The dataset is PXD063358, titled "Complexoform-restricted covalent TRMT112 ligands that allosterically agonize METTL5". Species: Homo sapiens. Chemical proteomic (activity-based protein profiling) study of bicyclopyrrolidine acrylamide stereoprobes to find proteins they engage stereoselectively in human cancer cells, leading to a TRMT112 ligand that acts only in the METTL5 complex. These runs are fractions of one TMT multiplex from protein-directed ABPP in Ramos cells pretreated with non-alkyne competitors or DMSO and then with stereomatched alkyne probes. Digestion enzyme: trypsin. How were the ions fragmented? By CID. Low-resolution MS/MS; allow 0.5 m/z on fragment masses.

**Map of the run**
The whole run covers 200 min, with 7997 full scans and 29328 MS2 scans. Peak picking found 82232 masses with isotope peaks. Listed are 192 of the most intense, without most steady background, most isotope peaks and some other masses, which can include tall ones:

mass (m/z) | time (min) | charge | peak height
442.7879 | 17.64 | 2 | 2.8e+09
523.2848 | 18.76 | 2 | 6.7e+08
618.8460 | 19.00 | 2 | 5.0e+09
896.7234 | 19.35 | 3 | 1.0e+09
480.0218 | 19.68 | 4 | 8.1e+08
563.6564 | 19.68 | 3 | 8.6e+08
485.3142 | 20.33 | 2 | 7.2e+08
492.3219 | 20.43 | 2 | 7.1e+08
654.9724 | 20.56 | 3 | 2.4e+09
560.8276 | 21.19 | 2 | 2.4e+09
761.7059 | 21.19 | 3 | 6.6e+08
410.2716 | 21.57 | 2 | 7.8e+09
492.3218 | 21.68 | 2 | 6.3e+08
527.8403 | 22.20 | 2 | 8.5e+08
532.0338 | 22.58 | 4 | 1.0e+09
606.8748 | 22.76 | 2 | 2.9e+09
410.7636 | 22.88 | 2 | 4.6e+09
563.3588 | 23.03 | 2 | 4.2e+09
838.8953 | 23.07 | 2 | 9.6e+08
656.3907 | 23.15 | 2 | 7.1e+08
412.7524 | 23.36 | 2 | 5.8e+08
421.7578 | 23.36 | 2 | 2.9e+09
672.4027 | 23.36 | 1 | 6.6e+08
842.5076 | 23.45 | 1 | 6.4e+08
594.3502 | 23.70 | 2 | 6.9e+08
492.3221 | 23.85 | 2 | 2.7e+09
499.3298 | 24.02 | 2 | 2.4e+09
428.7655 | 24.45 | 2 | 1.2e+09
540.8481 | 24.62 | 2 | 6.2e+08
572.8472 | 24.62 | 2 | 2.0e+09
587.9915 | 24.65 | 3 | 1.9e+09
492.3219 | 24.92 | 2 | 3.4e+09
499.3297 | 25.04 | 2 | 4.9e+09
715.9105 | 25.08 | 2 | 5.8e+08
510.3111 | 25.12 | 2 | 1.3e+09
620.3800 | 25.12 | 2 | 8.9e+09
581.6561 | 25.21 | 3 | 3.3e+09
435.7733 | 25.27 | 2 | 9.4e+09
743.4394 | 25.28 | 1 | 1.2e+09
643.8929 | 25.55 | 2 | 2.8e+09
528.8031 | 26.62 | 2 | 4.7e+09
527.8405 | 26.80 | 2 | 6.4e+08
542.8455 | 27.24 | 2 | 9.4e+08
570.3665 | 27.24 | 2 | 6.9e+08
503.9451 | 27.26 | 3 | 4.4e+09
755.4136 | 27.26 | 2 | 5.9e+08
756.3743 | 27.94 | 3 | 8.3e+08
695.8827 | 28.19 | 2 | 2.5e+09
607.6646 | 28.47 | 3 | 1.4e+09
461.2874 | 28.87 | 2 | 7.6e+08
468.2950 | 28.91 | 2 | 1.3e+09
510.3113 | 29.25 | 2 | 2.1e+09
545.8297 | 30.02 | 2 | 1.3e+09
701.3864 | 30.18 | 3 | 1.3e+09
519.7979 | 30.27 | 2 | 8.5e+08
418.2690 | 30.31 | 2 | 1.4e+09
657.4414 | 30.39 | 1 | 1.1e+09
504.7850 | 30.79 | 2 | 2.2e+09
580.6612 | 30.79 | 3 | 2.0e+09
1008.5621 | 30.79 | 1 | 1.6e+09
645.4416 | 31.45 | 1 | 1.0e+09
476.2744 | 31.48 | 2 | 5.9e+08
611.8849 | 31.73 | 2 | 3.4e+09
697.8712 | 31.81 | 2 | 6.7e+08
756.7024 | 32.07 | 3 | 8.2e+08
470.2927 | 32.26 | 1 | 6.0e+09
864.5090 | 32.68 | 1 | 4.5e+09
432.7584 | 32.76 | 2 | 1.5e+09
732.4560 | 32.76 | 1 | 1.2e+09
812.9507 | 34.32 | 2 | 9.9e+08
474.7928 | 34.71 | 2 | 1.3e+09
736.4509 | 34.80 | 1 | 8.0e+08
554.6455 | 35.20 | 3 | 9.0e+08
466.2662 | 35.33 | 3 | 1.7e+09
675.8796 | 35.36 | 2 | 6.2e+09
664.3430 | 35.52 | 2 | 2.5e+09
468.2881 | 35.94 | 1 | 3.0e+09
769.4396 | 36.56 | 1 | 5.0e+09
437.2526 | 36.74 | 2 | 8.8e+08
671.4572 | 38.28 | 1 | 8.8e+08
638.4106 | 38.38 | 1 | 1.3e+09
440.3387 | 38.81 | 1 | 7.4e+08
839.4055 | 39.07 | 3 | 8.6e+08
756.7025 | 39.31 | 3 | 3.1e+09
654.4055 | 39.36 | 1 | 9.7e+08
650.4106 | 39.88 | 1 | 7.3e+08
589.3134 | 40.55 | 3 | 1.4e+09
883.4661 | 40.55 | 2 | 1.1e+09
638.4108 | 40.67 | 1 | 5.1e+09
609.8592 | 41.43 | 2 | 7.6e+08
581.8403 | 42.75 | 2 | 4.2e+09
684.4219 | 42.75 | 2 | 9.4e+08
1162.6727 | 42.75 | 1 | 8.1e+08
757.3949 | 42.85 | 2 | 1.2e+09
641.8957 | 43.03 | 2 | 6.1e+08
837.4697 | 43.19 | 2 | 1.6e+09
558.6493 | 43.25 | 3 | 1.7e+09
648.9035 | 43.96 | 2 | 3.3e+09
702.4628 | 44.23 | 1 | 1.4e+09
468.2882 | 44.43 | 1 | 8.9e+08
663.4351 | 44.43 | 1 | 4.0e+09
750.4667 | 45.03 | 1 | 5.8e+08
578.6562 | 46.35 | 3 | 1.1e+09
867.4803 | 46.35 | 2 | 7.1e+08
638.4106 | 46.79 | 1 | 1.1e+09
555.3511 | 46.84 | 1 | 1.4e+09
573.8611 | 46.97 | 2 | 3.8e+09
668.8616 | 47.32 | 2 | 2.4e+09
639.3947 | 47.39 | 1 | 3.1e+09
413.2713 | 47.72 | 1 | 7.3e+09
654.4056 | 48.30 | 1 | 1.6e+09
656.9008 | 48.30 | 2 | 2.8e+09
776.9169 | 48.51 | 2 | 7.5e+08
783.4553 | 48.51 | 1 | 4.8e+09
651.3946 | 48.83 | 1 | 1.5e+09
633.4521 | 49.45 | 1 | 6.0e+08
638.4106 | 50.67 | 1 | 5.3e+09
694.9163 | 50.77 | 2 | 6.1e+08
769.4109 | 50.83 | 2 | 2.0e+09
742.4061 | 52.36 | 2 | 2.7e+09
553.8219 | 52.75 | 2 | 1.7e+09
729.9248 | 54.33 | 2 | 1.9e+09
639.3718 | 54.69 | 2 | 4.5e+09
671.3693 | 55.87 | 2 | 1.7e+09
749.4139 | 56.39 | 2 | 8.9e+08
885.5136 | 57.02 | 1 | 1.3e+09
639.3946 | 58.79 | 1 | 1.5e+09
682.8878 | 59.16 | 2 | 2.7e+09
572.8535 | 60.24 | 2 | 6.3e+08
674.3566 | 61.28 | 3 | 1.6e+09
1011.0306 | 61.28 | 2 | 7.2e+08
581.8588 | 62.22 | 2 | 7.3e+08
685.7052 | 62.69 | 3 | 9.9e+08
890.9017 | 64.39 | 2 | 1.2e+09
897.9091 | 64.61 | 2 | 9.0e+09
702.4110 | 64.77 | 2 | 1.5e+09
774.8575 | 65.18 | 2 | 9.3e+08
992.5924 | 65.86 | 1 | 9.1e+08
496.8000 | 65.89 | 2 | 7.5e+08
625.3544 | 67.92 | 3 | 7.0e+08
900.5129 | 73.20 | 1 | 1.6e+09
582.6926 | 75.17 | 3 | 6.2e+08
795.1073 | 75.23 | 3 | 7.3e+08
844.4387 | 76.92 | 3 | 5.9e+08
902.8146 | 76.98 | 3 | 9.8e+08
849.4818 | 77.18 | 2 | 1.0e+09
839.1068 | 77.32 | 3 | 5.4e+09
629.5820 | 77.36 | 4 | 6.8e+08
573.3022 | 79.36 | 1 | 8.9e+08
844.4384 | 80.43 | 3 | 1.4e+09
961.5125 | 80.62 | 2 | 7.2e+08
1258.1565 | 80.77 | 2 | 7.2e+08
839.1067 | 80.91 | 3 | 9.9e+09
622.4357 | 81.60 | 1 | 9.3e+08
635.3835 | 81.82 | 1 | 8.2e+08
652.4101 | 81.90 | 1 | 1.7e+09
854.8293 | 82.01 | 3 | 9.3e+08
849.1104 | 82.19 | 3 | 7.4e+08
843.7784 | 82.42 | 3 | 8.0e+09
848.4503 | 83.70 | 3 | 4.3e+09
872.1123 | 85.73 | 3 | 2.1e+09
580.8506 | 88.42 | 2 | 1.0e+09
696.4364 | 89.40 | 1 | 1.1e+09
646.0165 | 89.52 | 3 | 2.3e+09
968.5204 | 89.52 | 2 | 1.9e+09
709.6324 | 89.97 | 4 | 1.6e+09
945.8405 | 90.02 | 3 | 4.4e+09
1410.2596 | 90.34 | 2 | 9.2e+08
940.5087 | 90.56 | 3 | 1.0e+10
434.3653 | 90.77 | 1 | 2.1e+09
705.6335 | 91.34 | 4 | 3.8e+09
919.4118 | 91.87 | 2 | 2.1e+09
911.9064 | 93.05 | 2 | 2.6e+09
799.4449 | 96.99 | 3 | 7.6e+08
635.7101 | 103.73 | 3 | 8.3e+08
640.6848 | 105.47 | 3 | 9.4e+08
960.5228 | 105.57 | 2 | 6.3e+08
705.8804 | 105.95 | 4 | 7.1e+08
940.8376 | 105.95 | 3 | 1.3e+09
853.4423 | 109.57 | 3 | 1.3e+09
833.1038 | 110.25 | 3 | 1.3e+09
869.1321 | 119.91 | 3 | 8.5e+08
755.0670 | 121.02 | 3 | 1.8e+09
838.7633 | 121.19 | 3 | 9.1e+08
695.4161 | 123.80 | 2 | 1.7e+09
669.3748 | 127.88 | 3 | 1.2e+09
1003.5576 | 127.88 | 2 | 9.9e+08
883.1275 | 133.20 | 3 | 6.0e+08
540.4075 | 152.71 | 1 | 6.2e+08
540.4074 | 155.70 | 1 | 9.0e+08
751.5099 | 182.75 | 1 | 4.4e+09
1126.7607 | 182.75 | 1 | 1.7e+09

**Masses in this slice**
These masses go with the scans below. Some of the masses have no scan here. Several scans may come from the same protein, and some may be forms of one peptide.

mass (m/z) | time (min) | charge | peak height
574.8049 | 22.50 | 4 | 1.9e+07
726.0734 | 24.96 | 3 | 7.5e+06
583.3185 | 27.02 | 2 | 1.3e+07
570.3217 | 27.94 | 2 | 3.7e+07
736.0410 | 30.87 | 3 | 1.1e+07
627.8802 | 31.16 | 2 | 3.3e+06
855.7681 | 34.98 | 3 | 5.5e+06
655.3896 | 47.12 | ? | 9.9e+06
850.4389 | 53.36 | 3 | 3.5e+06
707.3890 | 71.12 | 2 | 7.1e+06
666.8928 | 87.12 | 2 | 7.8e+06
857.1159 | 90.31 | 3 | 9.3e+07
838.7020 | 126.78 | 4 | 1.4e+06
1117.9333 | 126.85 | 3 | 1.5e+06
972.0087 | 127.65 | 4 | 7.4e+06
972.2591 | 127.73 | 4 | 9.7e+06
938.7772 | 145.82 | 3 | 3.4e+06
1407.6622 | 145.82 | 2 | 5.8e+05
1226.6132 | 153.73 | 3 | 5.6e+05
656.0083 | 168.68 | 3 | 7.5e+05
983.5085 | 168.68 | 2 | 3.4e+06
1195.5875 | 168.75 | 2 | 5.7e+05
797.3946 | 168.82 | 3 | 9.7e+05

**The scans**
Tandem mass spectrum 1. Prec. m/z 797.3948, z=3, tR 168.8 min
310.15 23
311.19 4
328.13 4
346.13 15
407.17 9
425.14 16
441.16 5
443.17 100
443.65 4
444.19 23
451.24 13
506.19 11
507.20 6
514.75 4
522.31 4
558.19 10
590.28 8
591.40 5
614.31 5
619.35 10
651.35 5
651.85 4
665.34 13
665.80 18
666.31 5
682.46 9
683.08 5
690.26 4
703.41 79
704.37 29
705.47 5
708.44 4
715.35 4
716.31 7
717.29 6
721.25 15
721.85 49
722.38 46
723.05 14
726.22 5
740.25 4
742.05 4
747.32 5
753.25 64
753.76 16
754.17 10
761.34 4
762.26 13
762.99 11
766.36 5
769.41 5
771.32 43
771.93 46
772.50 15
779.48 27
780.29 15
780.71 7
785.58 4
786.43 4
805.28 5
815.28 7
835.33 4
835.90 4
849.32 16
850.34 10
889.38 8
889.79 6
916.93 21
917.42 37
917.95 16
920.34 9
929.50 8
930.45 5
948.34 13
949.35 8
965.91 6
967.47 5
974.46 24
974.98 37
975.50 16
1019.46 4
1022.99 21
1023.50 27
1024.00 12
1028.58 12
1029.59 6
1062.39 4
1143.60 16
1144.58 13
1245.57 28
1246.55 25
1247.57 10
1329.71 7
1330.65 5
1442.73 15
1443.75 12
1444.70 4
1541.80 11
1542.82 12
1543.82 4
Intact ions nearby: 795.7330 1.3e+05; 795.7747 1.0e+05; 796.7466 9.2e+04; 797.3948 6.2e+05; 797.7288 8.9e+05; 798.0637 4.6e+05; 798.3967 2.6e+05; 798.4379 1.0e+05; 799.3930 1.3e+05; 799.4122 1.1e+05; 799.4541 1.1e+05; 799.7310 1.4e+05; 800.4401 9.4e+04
Shortlist: {"(tmtpro)-GLDIPEVDWIVQYDPPDD": "secure"}
Annotation: {"y3-H2O": 328.13, "y3": 346.13, "y4-H2O": 425.14, "y4": 443.17, "y5": 558.19, "b3": 590.28, "b9^2": 665.80, "b4": 703.41, "b4 iso1": 704.37, "y6": 721.25, "b10^2": 721.85, "b11^2": 771.32, "y7": 849.32, "y7 iso1": 850.34, "b13^2": 917.42, "b6": 929.50, "y8": 948.34, "y8 iso1": 949.35, "b14^2": 974.98, "b15^2": 1023.50, "b7": 1028.58, "b7 iso1": 1029.59, "b8": 1143.60, "b8 iso1": 1144.58, "b9": 1329.71, "b9 iso1": 1330.65, "b10": 1442.73, "b10 iso1": 1443.75, "b11": 1541.80, "b11 iso1": 1542.82}

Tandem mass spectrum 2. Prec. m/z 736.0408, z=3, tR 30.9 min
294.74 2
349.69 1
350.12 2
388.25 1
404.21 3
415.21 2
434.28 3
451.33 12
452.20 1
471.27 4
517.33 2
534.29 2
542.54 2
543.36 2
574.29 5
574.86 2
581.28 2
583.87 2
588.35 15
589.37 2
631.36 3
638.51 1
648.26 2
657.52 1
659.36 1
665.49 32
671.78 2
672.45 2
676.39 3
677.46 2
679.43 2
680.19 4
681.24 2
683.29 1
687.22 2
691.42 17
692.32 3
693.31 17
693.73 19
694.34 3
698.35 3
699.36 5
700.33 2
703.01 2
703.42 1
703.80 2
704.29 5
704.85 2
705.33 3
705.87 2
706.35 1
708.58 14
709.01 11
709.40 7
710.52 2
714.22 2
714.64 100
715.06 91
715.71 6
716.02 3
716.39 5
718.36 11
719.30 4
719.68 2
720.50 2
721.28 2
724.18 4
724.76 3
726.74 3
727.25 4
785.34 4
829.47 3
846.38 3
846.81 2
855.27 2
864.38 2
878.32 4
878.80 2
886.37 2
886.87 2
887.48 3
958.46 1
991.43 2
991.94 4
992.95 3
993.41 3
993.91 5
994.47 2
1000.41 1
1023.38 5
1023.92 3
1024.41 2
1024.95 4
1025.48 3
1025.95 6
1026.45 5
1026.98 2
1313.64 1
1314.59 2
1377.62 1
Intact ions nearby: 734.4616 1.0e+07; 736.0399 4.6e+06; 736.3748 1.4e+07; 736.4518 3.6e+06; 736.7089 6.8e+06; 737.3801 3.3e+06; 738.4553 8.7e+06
Shortlist: {"(tmtpro)-EM(ox)GFTNM(ox)TEIQHK(tmtpro)": "probable"}
Annotation: {"y1": 451.33, "y1 iso1": 452.20, "b7^2": 574.29, "y2": 588.35, "y2 iso1": 589.37, "y3-NH3": 699.36, "y3-NH3 iso1": 700.33, "y3": 716.39, "b4": 785.34, "y4": 829.47, "b5": 886.37}

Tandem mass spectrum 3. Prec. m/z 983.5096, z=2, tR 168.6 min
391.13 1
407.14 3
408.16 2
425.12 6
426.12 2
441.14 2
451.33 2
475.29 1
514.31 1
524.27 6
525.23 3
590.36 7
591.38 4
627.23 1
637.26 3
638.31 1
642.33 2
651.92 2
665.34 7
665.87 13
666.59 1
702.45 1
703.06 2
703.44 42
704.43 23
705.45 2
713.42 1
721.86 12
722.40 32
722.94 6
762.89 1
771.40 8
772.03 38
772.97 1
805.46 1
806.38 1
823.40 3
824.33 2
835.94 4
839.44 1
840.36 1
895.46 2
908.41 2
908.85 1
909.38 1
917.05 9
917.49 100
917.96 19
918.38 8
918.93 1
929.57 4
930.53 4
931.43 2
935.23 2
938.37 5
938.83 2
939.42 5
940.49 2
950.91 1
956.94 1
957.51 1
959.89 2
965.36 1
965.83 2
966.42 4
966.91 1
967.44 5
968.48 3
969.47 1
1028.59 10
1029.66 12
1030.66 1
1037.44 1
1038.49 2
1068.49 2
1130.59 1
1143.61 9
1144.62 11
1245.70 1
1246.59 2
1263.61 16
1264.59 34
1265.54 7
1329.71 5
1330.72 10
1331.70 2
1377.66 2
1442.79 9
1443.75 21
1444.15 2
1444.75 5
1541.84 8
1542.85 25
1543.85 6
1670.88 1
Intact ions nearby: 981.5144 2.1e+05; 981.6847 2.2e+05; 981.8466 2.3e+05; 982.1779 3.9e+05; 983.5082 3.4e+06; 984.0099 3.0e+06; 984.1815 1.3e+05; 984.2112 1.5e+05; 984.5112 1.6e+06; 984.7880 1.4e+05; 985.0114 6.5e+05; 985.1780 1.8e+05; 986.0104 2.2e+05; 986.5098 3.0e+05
Against scan 1, the neutral mass is about 424.16 Da lighter. Recurring here: scan 1's b3, b4, b6, b7, b8, b9, b10 and b11. Shifted by that mass: scan 1's y7 to 425.12 (y3 here), y8 to 524.27 (y4 here).
Shortlist: {"(tmtpro)-GLDIPEVDWIVQYD": "secure"}
Annotation: {"y3-H2O": 407.14, "y3": 425.12, "y3 iso1": 426.12, "y4": 524.27, "b3": 590.36, "b3 iso1": 591.38, "y5": 637.26, "y5 iso1": 638.31, "b4": 703.44, "b4 iso1": 704.43, "y6": 823.40, "b6": 929.57, "y7": 938.37, "b7": 1028.59, "b8": 1143.61, "y10": 1263.61, "b9": 1329.71, "b10": 1442.79, "b11": 1541.84}

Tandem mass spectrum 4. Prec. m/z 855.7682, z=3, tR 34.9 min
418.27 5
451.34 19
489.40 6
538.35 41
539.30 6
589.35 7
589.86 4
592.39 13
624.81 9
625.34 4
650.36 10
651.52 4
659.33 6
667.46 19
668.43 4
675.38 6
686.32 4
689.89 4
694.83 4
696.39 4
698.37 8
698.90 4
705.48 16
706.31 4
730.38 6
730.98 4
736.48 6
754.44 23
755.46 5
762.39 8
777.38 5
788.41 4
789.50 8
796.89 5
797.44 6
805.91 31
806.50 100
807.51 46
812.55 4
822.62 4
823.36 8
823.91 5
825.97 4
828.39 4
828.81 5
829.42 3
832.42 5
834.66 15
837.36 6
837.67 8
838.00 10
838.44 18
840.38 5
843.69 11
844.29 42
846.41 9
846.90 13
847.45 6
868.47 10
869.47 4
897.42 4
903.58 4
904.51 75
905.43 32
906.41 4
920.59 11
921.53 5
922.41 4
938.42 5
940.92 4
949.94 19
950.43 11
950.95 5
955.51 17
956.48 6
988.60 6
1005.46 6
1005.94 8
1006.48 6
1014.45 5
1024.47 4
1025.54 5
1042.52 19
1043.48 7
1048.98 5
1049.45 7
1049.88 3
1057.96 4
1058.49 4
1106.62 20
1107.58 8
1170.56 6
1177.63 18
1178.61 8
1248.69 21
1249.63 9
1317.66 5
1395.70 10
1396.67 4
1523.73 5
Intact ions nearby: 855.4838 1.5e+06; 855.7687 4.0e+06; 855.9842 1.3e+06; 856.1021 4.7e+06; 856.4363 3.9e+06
Shortlist: {"(tmtpro)-STVLTNGEAAM(ox)QSSNSESK(tmtpro)": "secure"}
Annotation: {"y1": 451.34, "y2": 538.35, "y2 iso1": 539.30, "b9^2": 589.35, "b3": 592.39, "b10^2": 624.81, "y3-NH3 or y9-H2O^2": 650.36, "y9^2": 659.33, "y3": 667.46, "y3 iso1": 668.43, "y10^2": 694.83, "b11^2": 698.37, "b4": 705.48, "b4 iso1": 706.31, "y11^2": 730.38, "y4": 754.44, "y4 iso1": 755.46, "b12^2": 762.39, "b13^2": 805.91, "b5": 806.50, "b5 iso1": 807.51, "y13^2": 823.36, "y5": 868.47, "y5 iso1": 869.47, "b6": 920.59, "b6 iso1": 921.53, "b16^2": 949.94, "y6": 955.51, "y6 iso1": 956.48, "b17^2": 1014.45, "y7-NH3": 1025.54, "y7": 1042.52, "y7 iso1": 1043.48, "b18^2": 1057.96, "b8": 1106.62, "b8 iso1": 1107.58, "y8": 1170.56, "b9": 1177.63, "b9 iso1": 1178.61, "b10": 1248.69, "b10 iso1": 1249.63, "y9": 1317.66, "b11": 1395.70, "b11 iso1": 1396.67, "b12": 1523.73}

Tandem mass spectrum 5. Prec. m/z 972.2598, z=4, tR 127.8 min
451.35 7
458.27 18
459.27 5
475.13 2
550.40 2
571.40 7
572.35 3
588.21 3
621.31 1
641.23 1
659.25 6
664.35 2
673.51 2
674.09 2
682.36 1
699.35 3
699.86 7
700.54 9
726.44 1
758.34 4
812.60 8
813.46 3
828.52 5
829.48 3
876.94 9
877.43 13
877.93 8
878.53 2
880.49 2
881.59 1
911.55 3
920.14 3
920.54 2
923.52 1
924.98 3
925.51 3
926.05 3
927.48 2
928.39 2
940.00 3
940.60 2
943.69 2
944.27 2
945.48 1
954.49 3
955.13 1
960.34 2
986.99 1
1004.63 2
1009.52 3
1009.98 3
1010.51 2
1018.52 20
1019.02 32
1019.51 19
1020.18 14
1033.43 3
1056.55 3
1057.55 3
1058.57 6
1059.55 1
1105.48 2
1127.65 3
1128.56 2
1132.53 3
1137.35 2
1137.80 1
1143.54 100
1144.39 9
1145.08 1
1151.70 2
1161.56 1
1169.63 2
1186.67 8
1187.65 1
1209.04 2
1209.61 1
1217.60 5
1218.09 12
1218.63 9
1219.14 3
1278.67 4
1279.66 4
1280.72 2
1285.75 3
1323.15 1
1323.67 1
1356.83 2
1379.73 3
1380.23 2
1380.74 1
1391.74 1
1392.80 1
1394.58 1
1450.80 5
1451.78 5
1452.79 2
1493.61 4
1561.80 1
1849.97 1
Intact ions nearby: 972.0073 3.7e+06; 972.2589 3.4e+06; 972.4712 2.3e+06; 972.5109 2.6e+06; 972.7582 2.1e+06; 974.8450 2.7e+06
Shortlist: {"(tmtpro)-ARDPAPC(cam)PASAPEQ(deam)PSVPTSLPLIAEVEQLPEGR selected as M+1": "uncertain", "(tmtpro)-ARDPAPC(cam)PASAPEQPSVPTSLPLIAEVEQLPEGR selected as M+2": "outside chance"}
Annotation (first sequence): {"y4": 458.27, "y4 iso1": 459.27, "y5": 571.40, "y5 iso1": 572.35, "y6": 699.35, "y7": 828.52, "y7 iso1": 829.48, "b14^2": 877.43, "y17^2": 924.98, "b15^2": 926.05, "y8": 927.48, "y19^2": 1018.52, "b17^2": 1019.02, "y9": 1056.55, "y10": 1127.65, "y10 iso1": 1128.56, "b30^3": 1143.54, "b8": 1169.63, "y22-H2O^2": 1186.67, "b21^2": 1218.09, "y24^2": 1279.66, "b24^2": 1379.73, "y13": 1450.80, "y13 iso1": 1451.78}

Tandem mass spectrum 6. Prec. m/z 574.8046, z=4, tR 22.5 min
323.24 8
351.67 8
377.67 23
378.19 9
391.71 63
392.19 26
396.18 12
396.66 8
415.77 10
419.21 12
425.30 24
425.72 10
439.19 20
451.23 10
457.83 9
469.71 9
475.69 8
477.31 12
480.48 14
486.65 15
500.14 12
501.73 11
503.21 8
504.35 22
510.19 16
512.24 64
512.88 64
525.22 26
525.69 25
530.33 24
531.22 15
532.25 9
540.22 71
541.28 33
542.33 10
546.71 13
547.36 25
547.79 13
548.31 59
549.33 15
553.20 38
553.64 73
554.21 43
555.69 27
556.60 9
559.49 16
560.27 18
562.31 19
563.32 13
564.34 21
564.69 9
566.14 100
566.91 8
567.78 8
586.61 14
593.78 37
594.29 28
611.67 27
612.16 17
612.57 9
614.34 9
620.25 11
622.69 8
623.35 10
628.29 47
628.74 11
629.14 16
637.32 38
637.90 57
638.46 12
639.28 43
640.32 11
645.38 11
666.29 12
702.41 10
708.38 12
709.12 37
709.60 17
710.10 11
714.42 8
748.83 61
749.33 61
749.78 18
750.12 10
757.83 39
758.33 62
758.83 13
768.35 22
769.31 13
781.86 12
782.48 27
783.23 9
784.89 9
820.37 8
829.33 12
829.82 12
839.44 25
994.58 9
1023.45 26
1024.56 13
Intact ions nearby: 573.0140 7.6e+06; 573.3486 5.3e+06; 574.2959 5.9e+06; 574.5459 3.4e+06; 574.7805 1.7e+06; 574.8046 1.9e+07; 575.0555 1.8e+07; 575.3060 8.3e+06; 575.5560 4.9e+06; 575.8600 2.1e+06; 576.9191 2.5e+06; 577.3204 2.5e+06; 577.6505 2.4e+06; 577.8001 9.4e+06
Shortlist: {"(tmtpro)-ATAPHPAVHSPSAEVTYTR": "secure"}
Annotation: {"b5^2": 391.71, "y3": 439.19, "b2": 477.31, "y9^2": 512.24, "b3-H2O": 530.33, "y4": 540.22, "y4 iso1": 541.28, "b3": 548.31, "b3 iso1": 549.33, "b14^3": 553.64, "b9^2": 593.78, "b10^2": 637.32, "y5": 639.28, "y5 iso1": 640.32, "b4": 645.38, "y13^2": 709.12, "y14^2": 758.33, "y6": 768.35, "y6 iso1": 769.31, "b5": 782.48, "b14-H2O^2": 820.37, "y7": 839.44, "y9": 1023.45, "y9 iso1": 1024.56}

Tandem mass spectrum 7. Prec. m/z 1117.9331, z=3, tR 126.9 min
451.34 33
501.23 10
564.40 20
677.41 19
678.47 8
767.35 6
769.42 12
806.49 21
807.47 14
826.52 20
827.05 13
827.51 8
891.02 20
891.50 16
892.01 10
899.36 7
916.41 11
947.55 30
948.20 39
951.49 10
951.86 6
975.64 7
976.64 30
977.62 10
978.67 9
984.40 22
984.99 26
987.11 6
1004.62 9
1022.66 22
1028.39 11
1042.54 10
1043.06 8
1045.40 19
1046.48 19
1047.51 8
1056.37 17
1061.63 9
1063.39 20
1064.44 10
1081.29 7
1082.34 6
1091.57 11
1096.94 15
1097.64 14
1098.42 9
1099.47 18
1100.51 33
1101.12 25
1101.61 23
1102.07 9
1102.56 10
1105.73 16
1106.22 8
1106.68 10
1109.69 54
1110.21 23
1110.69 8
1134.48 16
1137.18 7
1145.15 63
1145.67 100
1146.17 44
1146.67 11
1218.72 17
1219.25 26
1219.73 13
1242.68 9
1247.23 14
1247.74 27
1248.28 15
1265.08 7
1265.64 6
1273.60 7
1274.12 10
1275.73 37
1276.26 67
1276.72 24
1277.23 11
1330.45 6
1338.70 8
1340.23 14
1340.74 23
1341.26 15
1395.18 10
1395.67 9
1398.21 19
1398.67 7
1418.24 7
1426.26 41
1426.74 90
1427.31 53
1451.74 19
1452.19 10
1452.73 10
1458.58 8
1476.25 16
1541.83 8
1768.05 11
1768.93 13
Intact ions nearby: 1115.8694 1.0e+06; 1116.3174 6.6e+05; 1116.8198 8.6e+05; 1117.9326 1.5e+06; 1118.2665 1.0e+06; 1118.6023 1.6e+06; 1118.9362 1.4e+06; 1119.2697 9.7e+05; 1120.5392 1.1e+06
Shortlist: {"DATNVGDEGGFAPNILENK(tmtpro)EGLELLK(tmtpro)": "secure"}
Annotation: {"y1": 451.34, "b5": 501.23, "y2": 564.40, "y3": 677.41, "y3 iso1": 678.47, "y4": 806.49, "y4 iso1": 807.47, "y10^2": 891.02, "b10": 916.41, "y11^2": 947.55, "y21^3": 951.49, "y6": 976.64, "y6 iso1": 977.62, "y22^3": 984.40, "b11-H2O": 1045.40, "b11-NH3": 1046.48, "b11-NH3 iso1": 1047.51, "y13^2": 1061.63, "b11": 1063.39, "b11 iso1": 1064.44, "y7": 1105.73, "y14^2": 1109.69, "b12": 1134.48, "y15^2": 1145.67, "y16^2": 1218.72, "y17^2": 1247.23, "b22^2": 1274.12, "y18^2": 1275.73, "y19^2": 1340.74, "b24^2": 1395.18, "y20^2": 1398.21, "y21^2": 1426.74, "b15": 1458.58, "y22^2": 1476.25}

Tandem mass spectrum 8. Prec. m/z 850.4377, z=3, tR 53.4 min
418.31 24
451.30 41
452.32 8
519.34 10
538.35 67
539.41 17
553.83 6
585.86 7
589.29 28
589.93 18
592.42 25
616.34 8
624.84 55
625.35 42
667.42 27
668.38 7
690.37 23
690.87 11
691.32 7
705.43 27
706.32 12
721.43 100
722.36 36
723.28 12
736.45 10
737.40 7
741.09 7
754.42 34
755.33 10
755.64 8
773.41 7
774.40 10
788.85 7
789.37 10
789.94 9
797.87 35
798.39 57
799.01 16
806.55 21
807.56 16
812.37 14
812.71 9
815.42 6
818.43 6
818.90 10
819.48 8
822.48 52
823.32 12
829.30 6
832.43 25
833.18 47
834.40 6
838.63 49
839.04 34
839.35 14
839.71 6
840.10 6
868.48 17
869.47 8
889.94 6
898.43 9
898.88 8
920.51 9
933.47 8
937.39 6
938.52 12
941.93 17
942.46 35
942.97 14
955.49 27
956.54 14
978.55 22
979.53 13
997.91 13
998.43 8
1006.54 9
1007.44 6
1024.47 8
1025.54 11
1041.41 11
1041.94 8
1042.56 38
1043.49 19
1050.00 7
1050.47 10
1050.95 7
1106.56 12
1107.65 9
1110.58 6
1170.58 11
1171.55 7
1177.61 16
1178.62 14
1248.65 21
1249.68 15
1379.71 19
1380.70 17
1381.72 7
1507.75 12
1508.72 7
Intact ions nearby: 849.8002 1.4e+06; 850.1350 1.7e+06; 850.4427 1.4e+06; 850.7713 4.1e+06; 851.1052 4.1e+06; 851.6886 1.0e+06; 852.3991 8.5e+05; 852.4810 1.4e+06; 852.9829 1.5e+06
Compared with scan 4, this peptide measures about 15.99 Da lighter. Recurring here: scan 4's y1, y2, y3, y4, y5, y6, y7 and y8. Moved by the same mass, divided by the ion's charge: scan 4's b11 to 1379.71, b11^2 to 690.37, b12 to 1507.75, b13^2 to 798.39, b17^2 to 1006.54.
Shortlist: {"(tmtpro)-STVLTNGEAAMQSSNSESK(tmtpro)": "secure"}
Annotation: {"y1": 451.30, "y1 iso1": 452.32, "y2": 538.35, "y2 iso1": 539.41, "y8^2": 585.86, "b9^2": 589.29, "b3": 592.42, "b10^2": 624.84, "y3": 667.42, "y3 iso1": 668.38, "b11^2": 690.37, "b4": 705.43, "b4 iso1": 706.32, "y4-H2O": 736.45, "y4": 754.42, "y4 iso1": 755.33, "b13^2": 798.39, "b5 or y13-H2O^2": 806.55, "y13^2": 815.42, "b14-H2O^2": 832.43, "y5": 868.48, "y5 iso1": 869.47, "b15^2": 898.43, "b6": 920.51, "y6-NH3": 938.52, "b16^2": 942.46, "y6": 955.49, "y6 iso1": 956.54, "b17^2": 1006.54, "y7-H2O": 1024.47, "y7-NH3": 1025.54, "y7": 1042.56, "y7 iso1": 1043.49, "b18^2": 1050.47, "b8": 1106.56, "b8 iso1": 1107.65, "y8": 1170.58, "y8 iso1": 1171.55, "b9": 1177.61, "b9 iso1": 1178.62, "b10": 1248.65, "b10 iso1": 1249.68, "b11": 1379.71, "b11 iso1": 1380.70, "b12": 1507.75, "b12 iso1": 1508.72}

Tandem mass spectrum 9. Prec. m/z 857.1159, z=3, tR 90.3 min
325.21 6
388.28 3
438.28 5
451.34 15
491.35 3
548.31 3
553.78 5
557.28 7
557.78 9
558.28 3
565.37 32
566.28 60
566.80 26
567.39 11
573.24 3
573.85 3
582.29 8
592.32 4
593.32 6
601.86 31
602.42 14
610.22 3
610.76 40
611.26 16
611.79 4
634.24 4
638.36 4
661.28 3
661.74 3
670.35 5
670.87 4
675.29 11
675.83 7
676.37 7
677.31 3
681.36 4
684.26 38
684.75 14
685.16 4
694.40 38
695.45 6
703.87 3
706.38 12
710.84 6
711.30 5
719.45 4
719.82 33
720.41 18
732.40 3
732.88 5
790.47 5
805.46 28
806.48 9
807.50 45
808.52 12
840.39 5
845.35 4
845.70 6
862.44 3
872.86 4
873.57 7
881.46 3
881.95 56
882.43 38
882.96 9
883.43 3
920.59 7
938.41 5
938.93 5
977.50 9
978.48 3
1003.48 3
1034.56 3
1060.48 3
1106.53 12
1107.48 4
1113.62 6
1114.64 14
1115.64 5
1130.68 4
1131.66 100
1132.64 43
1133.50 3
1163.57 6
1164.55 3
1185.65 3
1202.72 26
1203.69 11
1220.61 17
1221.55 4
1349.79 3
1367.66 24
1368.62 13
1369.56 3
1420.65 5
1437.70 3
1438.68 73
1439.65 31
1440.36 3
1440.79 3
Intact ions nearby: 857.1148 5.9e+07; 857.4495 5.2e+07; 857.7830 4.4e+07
Shortlist: {"(tmtpro)-DATNVGDEGGFAPNILENK(tmtpro)": "secure"}
Annotation: {"y1": 451.34, "b2": 491.35, "y2-NH3": 548.31, "y2": 565.37, "y7^2": 566.28, "b9^2": 582.29, "b3": 592.32, "b10-H2O^2 or y8^2": 601.86, "b10^2": 610.76, "b11-H2O^2 or y9^2": 675.29, "b11^2": 684.26, "y3": 694.40, "y3 iso1": 695.45, "y10^2": 703.87, "b4": 706.38, "b12^2": 719.82, "y11^2": 732.40, "y4-NH3": 790.47, "b5": 805.46, "b5 iso1": 806.48, "y4": 807.50, "y4 iso1": 808.52, "b6": 862.44, "b15^2": 881.95, "y5": 920.59, "b7": 977.50, "b7 iso1": 978.48, "y6": 1034.56, "b8": 1106.53, "b8 iso1": 1107.48, "y7-H2O": 1113.62, "y7-NH3": 1114.64, "y7-NH3 iso1": 1115.64, "y7": 1131.66, "y7 iso1": 1132.64, "b9": 1163.57, "b9 iso1": 1164.55, "y8-NH3": 1185.65, "y8": 1202.72, "y8 iso1": 1203.69, "b10": 1220.61, "b10 iso1": 1221.55, "y9": 1349.79, "b11": 1367.66, "b11 iso1": 1368.62, "b12-H2O": 1420.65, "b12": 1438.68, "b12 iso1": 1439.65}

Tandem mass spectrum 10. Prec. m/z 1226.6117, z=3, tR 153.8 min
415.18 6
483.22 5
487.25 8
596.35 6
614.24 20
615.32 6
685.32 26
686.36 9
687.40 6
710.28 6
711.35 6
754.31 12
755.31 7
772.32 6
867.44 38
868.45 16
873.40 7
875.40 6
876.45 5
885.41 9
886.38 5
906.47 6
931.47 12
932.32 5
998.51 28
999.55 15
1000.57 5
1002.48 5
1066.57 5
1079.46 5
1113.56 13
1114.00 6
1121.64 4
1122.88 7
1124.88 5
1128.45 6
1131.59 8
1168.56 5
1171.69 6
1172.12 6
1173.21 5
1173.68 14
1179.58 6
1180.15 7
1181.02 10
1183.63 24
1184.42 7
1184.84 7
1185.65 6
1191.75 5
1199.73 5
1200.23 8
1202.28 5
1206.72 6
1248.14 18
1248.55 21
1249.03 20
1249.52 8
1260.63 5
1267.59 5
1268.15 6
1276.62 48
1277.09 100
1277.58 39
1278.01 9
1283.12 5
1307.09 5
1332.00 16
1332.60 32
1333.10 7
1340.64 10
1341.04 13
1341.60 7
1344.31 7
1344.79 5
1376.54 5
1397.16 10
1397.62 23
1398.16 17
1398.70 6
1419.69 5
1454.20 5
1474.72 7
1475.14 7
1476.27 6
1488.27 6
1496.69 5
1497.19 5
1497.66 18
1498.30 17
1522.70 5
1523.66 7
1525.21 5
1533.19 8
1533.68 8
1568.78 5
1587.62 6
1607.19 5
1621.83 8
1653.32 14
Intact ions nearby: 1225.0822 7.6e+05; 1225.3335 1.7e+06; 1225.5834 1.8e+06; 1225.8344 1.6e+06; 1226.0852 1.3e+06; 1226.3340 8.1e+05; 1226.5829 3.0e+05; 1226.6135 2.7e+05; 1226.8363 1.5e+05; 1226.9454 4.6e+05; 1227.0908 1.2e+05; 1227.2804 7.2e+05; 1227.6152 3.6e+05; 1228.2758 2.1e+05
Shortlist: {"(ac)-SWVQAASLIQGPGDK(tmtpro)GDVFDEEADESLLAQR": "secure"}
Annotation: {"b3": 415.18, "y4": 487.25, "b5-H2O": 596.35, "b5": 614.24, "b5 iso1": 615.32, "b6": 685.32, "b6 iso1": 686.36, "b7-H2O": 754.31, "b7": 772.32, "b8-H2O": 867.44, "b8": 885.41, "b8 iso1": 886.38, "y8": 931.47, "y8 iso1": 932.32, "b9": 998.51, "b9 iso1": 999.55, "y9": 1002.48, "y17^2 or y10-H2O": 1113.56, "y10": 1131.59, "b11": 1183.63, "y19^2": 1199.73, "y20^2": 1248.55, "y11": 1260.63, "y21^2": 1277.09, "y22^2": 1341.04, "y23^2": 1397.62, "y25^2": 1497.66, "y13": 1522.70, "y14": 1621.83}

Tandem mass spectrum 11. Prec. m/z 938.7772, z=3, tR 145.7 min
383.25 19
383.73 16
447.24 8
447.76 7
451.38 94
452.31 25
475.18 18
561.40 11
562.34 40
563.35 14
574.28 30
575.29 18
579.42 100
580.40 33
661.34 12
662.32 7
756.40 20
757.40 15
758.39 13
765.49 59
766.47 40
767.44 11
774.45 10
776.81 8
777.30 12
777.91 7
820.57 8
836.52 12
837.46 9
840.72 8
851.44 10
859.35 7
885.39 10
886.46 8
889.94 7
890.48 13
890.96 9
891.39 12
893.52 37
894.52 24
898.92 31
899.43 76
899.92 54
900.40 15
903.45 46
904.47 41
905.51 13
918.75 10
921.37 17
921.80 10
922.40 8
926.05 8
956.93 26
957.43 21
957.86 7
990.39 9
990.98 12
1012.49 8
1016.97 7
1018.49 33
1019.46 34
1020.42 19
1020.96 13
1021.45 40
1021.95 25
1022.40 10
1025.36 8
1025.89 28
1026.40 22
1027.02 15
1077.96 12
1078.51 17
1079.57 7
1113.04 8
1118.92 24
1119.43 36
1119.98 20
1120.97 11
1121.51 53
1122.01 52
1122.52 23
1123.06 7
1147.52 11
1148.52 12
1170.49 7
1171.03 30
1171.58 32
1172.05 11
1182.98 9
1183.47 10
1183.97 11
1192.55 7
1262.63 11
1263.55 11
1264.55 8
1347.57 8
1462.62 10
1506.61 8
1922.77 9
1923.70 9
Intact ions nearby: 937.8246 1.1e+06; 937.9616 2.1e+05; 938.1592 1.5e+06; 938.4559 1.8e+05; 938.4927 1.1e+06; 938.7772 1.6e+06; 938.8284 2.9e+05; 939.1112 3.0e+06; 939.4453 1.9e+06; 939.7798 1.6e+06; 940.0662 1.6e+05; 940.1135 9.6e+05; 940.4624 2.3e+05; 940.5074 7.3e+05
Shortlist: {"DYPVVSIEDPFDQDDWGAWQK(tmtpro)": "secure"}
Annotation: {"y3^2": 383.25, "a4 or y5^2": 447.24, "y1": 451.38, "y1 iso1": 452.31, "b4": 475.18, "y2-H2O": 561.40, "y2-NH3": 562.34, "y2-NH3 iso1": 563.35, "b5": 574.28, "y2": 579.42, "y2 iso1": 580.40, "b6": 661.34, "b7-H2O": 756.40, "y3": 765.49, "b7": 774.45, "y10^2": 777.30, "y4": 836.52, "b15-H2O^2": 859.35, "b8-H2O": 885.39, "y12-H2O^2": 889.94, "y5": 893.52, "y5 iso1": 894.52, "y12^2": 899.43, "b8": 903.45, "y13^2": 956.93, "b9": 1018.49, "y14^2": 1021.45, "b18^2": 1025.36, "y15^2": 1077.96, "y16^2": 1121.51, "y17^2": 1171.03, "b20^2": 1182.98, "b11": 1262.63, "b11 iso1": 1263.55}

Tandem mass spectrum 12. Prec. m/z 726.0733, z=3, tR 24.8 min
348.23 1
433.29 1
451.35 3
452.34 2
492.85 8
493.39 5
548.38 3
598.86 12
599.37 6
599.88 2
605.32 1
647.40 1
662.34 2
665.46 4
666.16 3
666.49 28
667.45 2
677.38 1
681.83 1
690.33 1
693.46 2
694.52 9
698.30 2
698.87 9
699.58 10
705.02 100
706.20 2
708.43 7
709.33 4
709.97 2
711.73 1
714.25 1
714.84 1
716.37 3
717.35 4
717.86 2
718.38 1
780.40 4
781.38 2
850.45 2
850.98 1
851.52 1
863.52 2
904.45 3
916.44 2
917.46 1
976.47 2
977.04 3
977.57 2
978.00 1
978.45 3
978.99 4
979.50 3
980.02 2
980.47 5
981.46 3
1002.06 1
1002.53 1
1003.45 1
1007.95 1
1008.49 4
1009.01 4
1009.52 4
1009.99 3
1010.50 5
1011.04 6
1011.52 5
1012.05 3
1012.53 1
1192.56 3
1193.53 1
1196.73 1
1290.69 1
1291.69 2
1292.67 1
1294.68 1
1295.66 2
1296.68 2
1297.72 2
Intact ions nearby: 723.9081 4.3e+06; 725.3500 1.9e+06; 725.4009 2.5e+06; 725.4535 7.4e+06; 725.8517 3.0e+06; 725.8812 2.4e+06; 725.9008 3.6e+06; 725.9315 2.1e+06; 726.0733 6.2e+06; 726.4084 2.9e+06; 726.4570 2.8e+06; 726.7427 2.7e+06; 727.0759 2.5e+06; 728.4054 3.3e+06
Shortlist: {"(tmtpro)-M(ox)VNDAEPDTK(tmtpro)K(tmtpro)": "probable"}
Annotation: {"y1": 451.35, "y3^2": 492.85, "y5^2": 598.86, "b3": 665.46, "y7^2": 698.87, "b4": 780.40, "b4 iso1": 781.38, "b6": 980.47, "b6 iso1": 981.46, "b8": 1192.56, "b8 iso1": 1193.53}

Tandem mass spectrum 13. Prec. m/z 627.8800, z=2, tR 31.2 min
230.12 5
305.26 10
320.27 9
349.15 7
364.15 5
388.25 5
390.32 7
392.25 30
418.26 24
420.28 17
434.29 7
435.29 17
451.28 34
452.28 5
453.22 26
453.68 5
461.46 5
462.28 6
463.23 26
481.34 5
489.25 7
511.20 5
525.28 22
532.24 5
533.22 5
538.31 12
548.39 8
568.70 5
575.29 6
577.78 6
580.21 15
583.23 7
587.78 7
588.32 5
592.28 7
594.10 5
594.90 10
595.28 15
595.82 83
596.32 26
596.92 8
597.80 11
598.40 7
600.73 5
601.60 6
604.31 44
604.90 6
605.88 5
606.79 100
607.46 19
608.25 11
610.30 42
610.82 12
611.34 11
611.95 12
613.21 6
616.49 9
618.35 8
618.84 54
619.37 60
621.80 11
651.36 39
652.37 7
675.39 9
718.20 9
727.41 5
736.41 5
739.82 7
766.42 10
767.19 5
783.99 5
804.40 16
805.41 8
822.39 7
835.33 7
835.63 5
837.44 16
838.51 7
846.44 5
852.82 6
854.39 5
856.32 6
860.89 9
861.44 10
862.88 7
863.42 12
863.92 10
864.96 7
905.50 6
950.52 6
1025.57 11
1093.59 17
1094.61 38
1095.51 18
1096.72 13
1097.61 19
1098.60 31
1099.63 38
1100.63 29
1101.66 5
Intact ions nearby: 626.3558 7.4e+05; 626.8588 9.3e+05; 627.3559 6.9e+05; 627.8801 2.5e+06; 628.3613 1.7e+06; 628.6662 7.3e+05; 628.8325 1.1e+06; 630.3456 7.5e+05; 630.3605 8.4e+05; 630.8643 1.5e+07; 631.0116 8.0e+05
Shortlist: unassigned

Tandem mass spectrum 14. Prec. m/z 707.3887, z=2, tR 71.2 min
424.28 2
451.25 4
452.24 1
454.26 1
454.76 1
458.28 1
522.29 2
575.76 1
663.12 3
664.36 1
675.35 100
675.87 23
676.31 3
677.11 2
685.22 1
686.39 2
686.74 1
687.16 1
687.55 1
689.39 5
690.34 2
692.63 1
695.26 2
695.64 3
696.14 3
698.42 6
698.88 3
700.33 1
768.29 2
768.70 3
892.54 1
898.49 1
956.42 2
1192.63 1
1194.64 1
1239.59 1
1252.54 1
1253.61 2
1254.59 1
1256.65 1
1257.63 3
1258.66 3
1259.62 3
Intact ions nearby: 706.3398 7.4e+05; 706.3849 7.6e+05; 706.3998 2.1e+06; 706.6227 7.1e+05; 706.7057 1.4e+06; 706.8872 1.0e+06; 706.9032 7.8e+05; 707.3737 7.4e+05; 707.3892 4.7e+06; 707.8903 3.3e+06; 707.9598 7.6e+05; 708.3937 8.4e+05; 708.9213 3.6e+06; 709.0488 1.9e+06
Shortlist: {"(tmtpro)-FM(ox)EVEVAIR": "probable"}
Annotation: {"parent-H2O^2": 698.42}

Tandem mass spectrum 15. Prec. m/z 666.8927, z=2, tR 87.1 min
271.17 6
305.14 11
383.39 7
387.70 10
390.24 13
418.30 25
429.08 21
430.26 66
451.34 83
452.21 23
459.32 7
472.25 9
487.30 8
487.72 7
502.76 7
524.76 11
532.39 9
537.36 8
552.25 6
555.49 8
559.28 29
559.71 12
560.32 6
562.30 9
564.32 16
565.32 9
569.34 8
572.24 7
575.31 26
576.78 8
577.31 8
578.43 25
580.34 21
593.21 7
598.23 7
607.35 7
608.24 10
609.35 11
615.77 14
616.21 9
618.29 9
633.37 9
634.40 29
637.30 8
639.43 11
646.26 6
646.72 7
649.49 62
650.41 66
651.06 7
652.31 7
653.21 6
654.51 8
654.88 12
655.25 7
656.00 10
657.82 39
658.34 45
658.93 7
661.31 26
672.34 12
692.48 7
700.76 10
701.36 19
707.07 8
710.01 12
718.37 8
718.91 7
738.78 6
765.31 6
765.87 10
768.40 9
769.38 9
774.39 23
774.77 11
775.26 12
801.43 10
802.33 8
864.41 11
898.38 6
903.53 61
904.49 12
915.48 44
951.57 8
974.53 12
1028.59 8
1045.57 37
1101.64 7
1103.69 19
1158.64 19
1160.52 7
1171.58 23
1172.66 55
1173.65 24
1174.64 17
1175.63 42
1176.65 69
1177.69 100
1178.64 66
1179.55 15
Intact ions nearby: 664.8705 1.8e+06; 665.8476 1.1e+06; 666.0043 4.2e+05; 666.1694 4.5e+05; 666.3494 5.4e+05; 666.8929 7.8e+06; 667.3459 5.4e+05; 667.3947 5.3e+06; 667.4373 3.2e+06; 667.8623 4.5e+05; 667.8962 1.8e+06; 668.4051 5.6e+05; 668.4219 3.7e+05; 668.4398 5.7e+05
Shortlist: {"(tmtpro)-LNEIEAALR": "secure"}
Annotation: {"a1": 390.24, "b1": 418.30, "y4": 430.26, "b2": 532.39, "y5": 559.28, "a3": 633.37, "parent-H2O^2": 658.34, "b3": 661.31, "y6": 672.34, "b4": 774.39, "y7": 801.43, "y8-NH3": 898.38, "b5": 903.53, "b5 iso1": 904.49, "y8": 915.48, "b6": 974.53, "b7-NH3": 1028.59, "b7": 1045.57, "b8": 1158.64}

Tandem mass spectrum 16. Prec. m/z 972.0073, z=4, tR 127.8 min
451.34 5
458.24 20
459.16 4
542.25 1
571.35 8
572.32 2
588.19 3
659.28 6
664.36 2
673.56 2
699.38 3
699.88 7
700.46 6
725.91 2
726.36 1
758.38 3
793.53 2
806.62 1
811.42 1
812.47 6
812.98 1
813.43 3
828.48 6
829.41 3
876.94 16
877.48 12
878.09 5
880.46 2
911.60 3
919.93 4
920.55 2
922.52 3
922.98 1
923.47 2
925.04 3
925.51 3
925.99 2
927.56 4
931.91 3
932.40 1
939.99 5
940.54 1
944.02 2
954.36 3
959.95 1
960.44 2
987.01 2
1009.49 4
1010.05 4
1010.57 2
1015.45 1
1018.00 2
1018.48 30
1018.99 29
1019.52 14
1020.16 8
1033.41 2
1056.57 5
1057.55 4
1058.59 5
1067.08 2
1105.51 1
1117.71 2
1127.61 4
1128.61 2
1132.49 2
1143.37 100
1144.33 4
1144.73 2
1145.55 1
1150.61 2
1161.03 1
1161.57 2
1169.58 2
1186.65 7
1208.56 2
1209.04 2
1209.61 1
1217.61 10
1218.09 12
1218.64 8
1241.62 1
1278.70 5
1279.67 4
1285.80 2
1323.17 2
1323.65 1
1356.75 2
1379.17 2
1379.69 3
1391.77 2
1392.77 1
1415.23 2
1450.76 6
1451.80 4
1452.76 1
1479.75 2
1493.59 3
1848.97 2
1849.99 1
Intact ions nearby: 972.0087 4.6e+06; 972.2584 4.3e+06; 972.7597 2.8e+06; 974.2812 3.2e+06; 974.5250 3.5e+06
Shortlist: {"(tmtpro)-ARDPAPC(cam)PASAPEQ(deam)PSVPTSLPLIAEVEQLPEGR": "uncertain", "(tmtpro)-ARDPAPC(cam)PASAPEQPSVPTSLPLIAEVEQLPEGR selected as M+1": "outside chance"}
Annotation (first sequence): {"y4": 458.24, "y4 iso1": 459.16, "y5": 571.35, "y5 iso1": 572.32, "y6": 699.38, "b11^2": 699.88, "y7": 828.48, "y7 iso1": 829.41, "b14^2": 877.48, "y17^2": 925.04, "y8": 927.56, "y19^2": 1018.48, "b17^2": 1018.99, "y9": 1056.57, "y9 iso1": 1057.55, "y10": 1127.61, "y10 iso1": 1128.61, "b30^3": 1143.37, "b8": 1169.58, "y22-H2O^2": 1186.65, "b21^2": 1218.09, "b24^2": 1379.69, "y13": 1450.76, "y13 iso1": 1451.80}

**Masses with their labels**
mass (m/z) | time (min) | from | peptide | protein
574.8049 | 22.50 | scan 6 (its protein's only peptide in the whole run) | (tmtpro)-ATAPHPAVHSPSAEVTYTR | SNX19 (rests on one peptide)
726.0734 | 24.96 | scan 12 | (tmtpro)-M(ox)VNDAEPDTK(tmtpro)K(tmtpro) | DDX18
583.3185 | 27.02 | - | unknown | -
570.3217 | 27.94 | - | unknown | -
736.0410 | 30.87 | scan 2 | (tmtpro)-EM(ox)GFTNM(ox)TEIQHK(tmtpro) | DDX18
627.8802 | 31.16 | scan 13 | unknown | -
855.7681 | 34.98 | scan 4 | (tmtpro)-STVLTNGEAAM(ox)QSSNSESK(tmtpro) | DDX18
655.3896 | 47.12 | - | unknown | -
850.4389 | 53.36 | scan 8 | (tmtpro)-STVLTNGEAAMQSSNSESK(tmtpro) | DDX18
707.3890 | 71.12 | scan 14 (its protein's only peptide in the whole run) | (tmtpro)-FM(ox)EVEVAIR | XPOT (rests on one peptide)
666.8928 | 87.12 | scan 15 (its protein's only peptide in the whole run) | (tmtpro)-LNEIEAALR | MICAL1 (rests on one peptide)
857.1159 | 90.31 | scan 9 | (tmtpro)-DATNVGDEGGFAPNILENK(tmtpro) | ENO1
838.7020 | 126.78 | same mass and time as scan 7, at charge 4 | DATNVGDEGGFAPNILENK(tmtpro)EGLELLK(tmtpro) | ENO1
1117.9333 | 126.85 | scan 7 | DATNVGDEGGFAPNILENK(tmtpro)EGLELLK(tmtpro) | ENO1
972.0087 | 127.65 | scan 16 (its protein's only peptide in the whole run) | (tmtpro)-ARDPAPC(cam)PASAPEQ(deam)PSVPTSLPLIAEVEQLPEGR (uncertain) | SNX19 (rests on one peptide)
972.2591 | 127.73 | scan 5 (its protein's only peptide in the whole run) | (tmtpro)-ARDPAPC(cam)PASAPEQ(deam)PSVPTSLPLIAEVEQLPEGR selected as M+1 (uncertain) | SNX19 (rests on one peptide)
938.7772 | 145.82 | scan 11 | DYPVVSIEDPFDQDDWGAWQK(tmtpro) | ENO1
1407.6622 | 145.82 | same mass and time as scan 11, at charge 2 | DYPVVSIEDPFDQDDWGAWQK(tmtpro) | ENO1
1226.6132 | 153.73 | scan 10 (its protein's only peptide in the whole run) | (ac)-SWVQAASLIQGPGDK(tmtpro)GDVFDEEADESLLAQR | YAE1 (rests on one peptide)
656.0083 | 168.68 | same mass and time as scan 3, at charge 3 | (tmtpro)-GLDIPEVDWIVQYD | DDX18
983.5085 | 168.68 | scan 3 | (tmtpro)-GLDIPEVDWIVQYD | DDX18
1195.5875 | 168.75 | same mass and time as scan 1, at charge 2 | (tmtpro)-GLDIPEVDWIVQYDPPDD | DDX18
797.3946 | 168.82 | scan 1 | (tmtpro)-GLDIPEVDWIVQYDPPDD | DDX18

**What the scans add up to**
- Scans 1, 2, 3, 4, 8 and 12: 5 peptides of ATP-dependent RNA helicase DDX18 (DDX18, Q9NVP1). These scans cover residues 90-108, 117-127, 196-208 and 488-505 of its 670 residues.
- Scans 5, 6 and 16: 2 peptides of Sorting nexin-19 (SNX19, Q92543). These scans cover residues 195-213 and 271-304 of its 992 residues.
- Scans 7, 9 and 11: 3 peptides of Alpha-enolase (ENO1, P06733). These scans cover residues 203-228 and 286-306 of its 434 residues.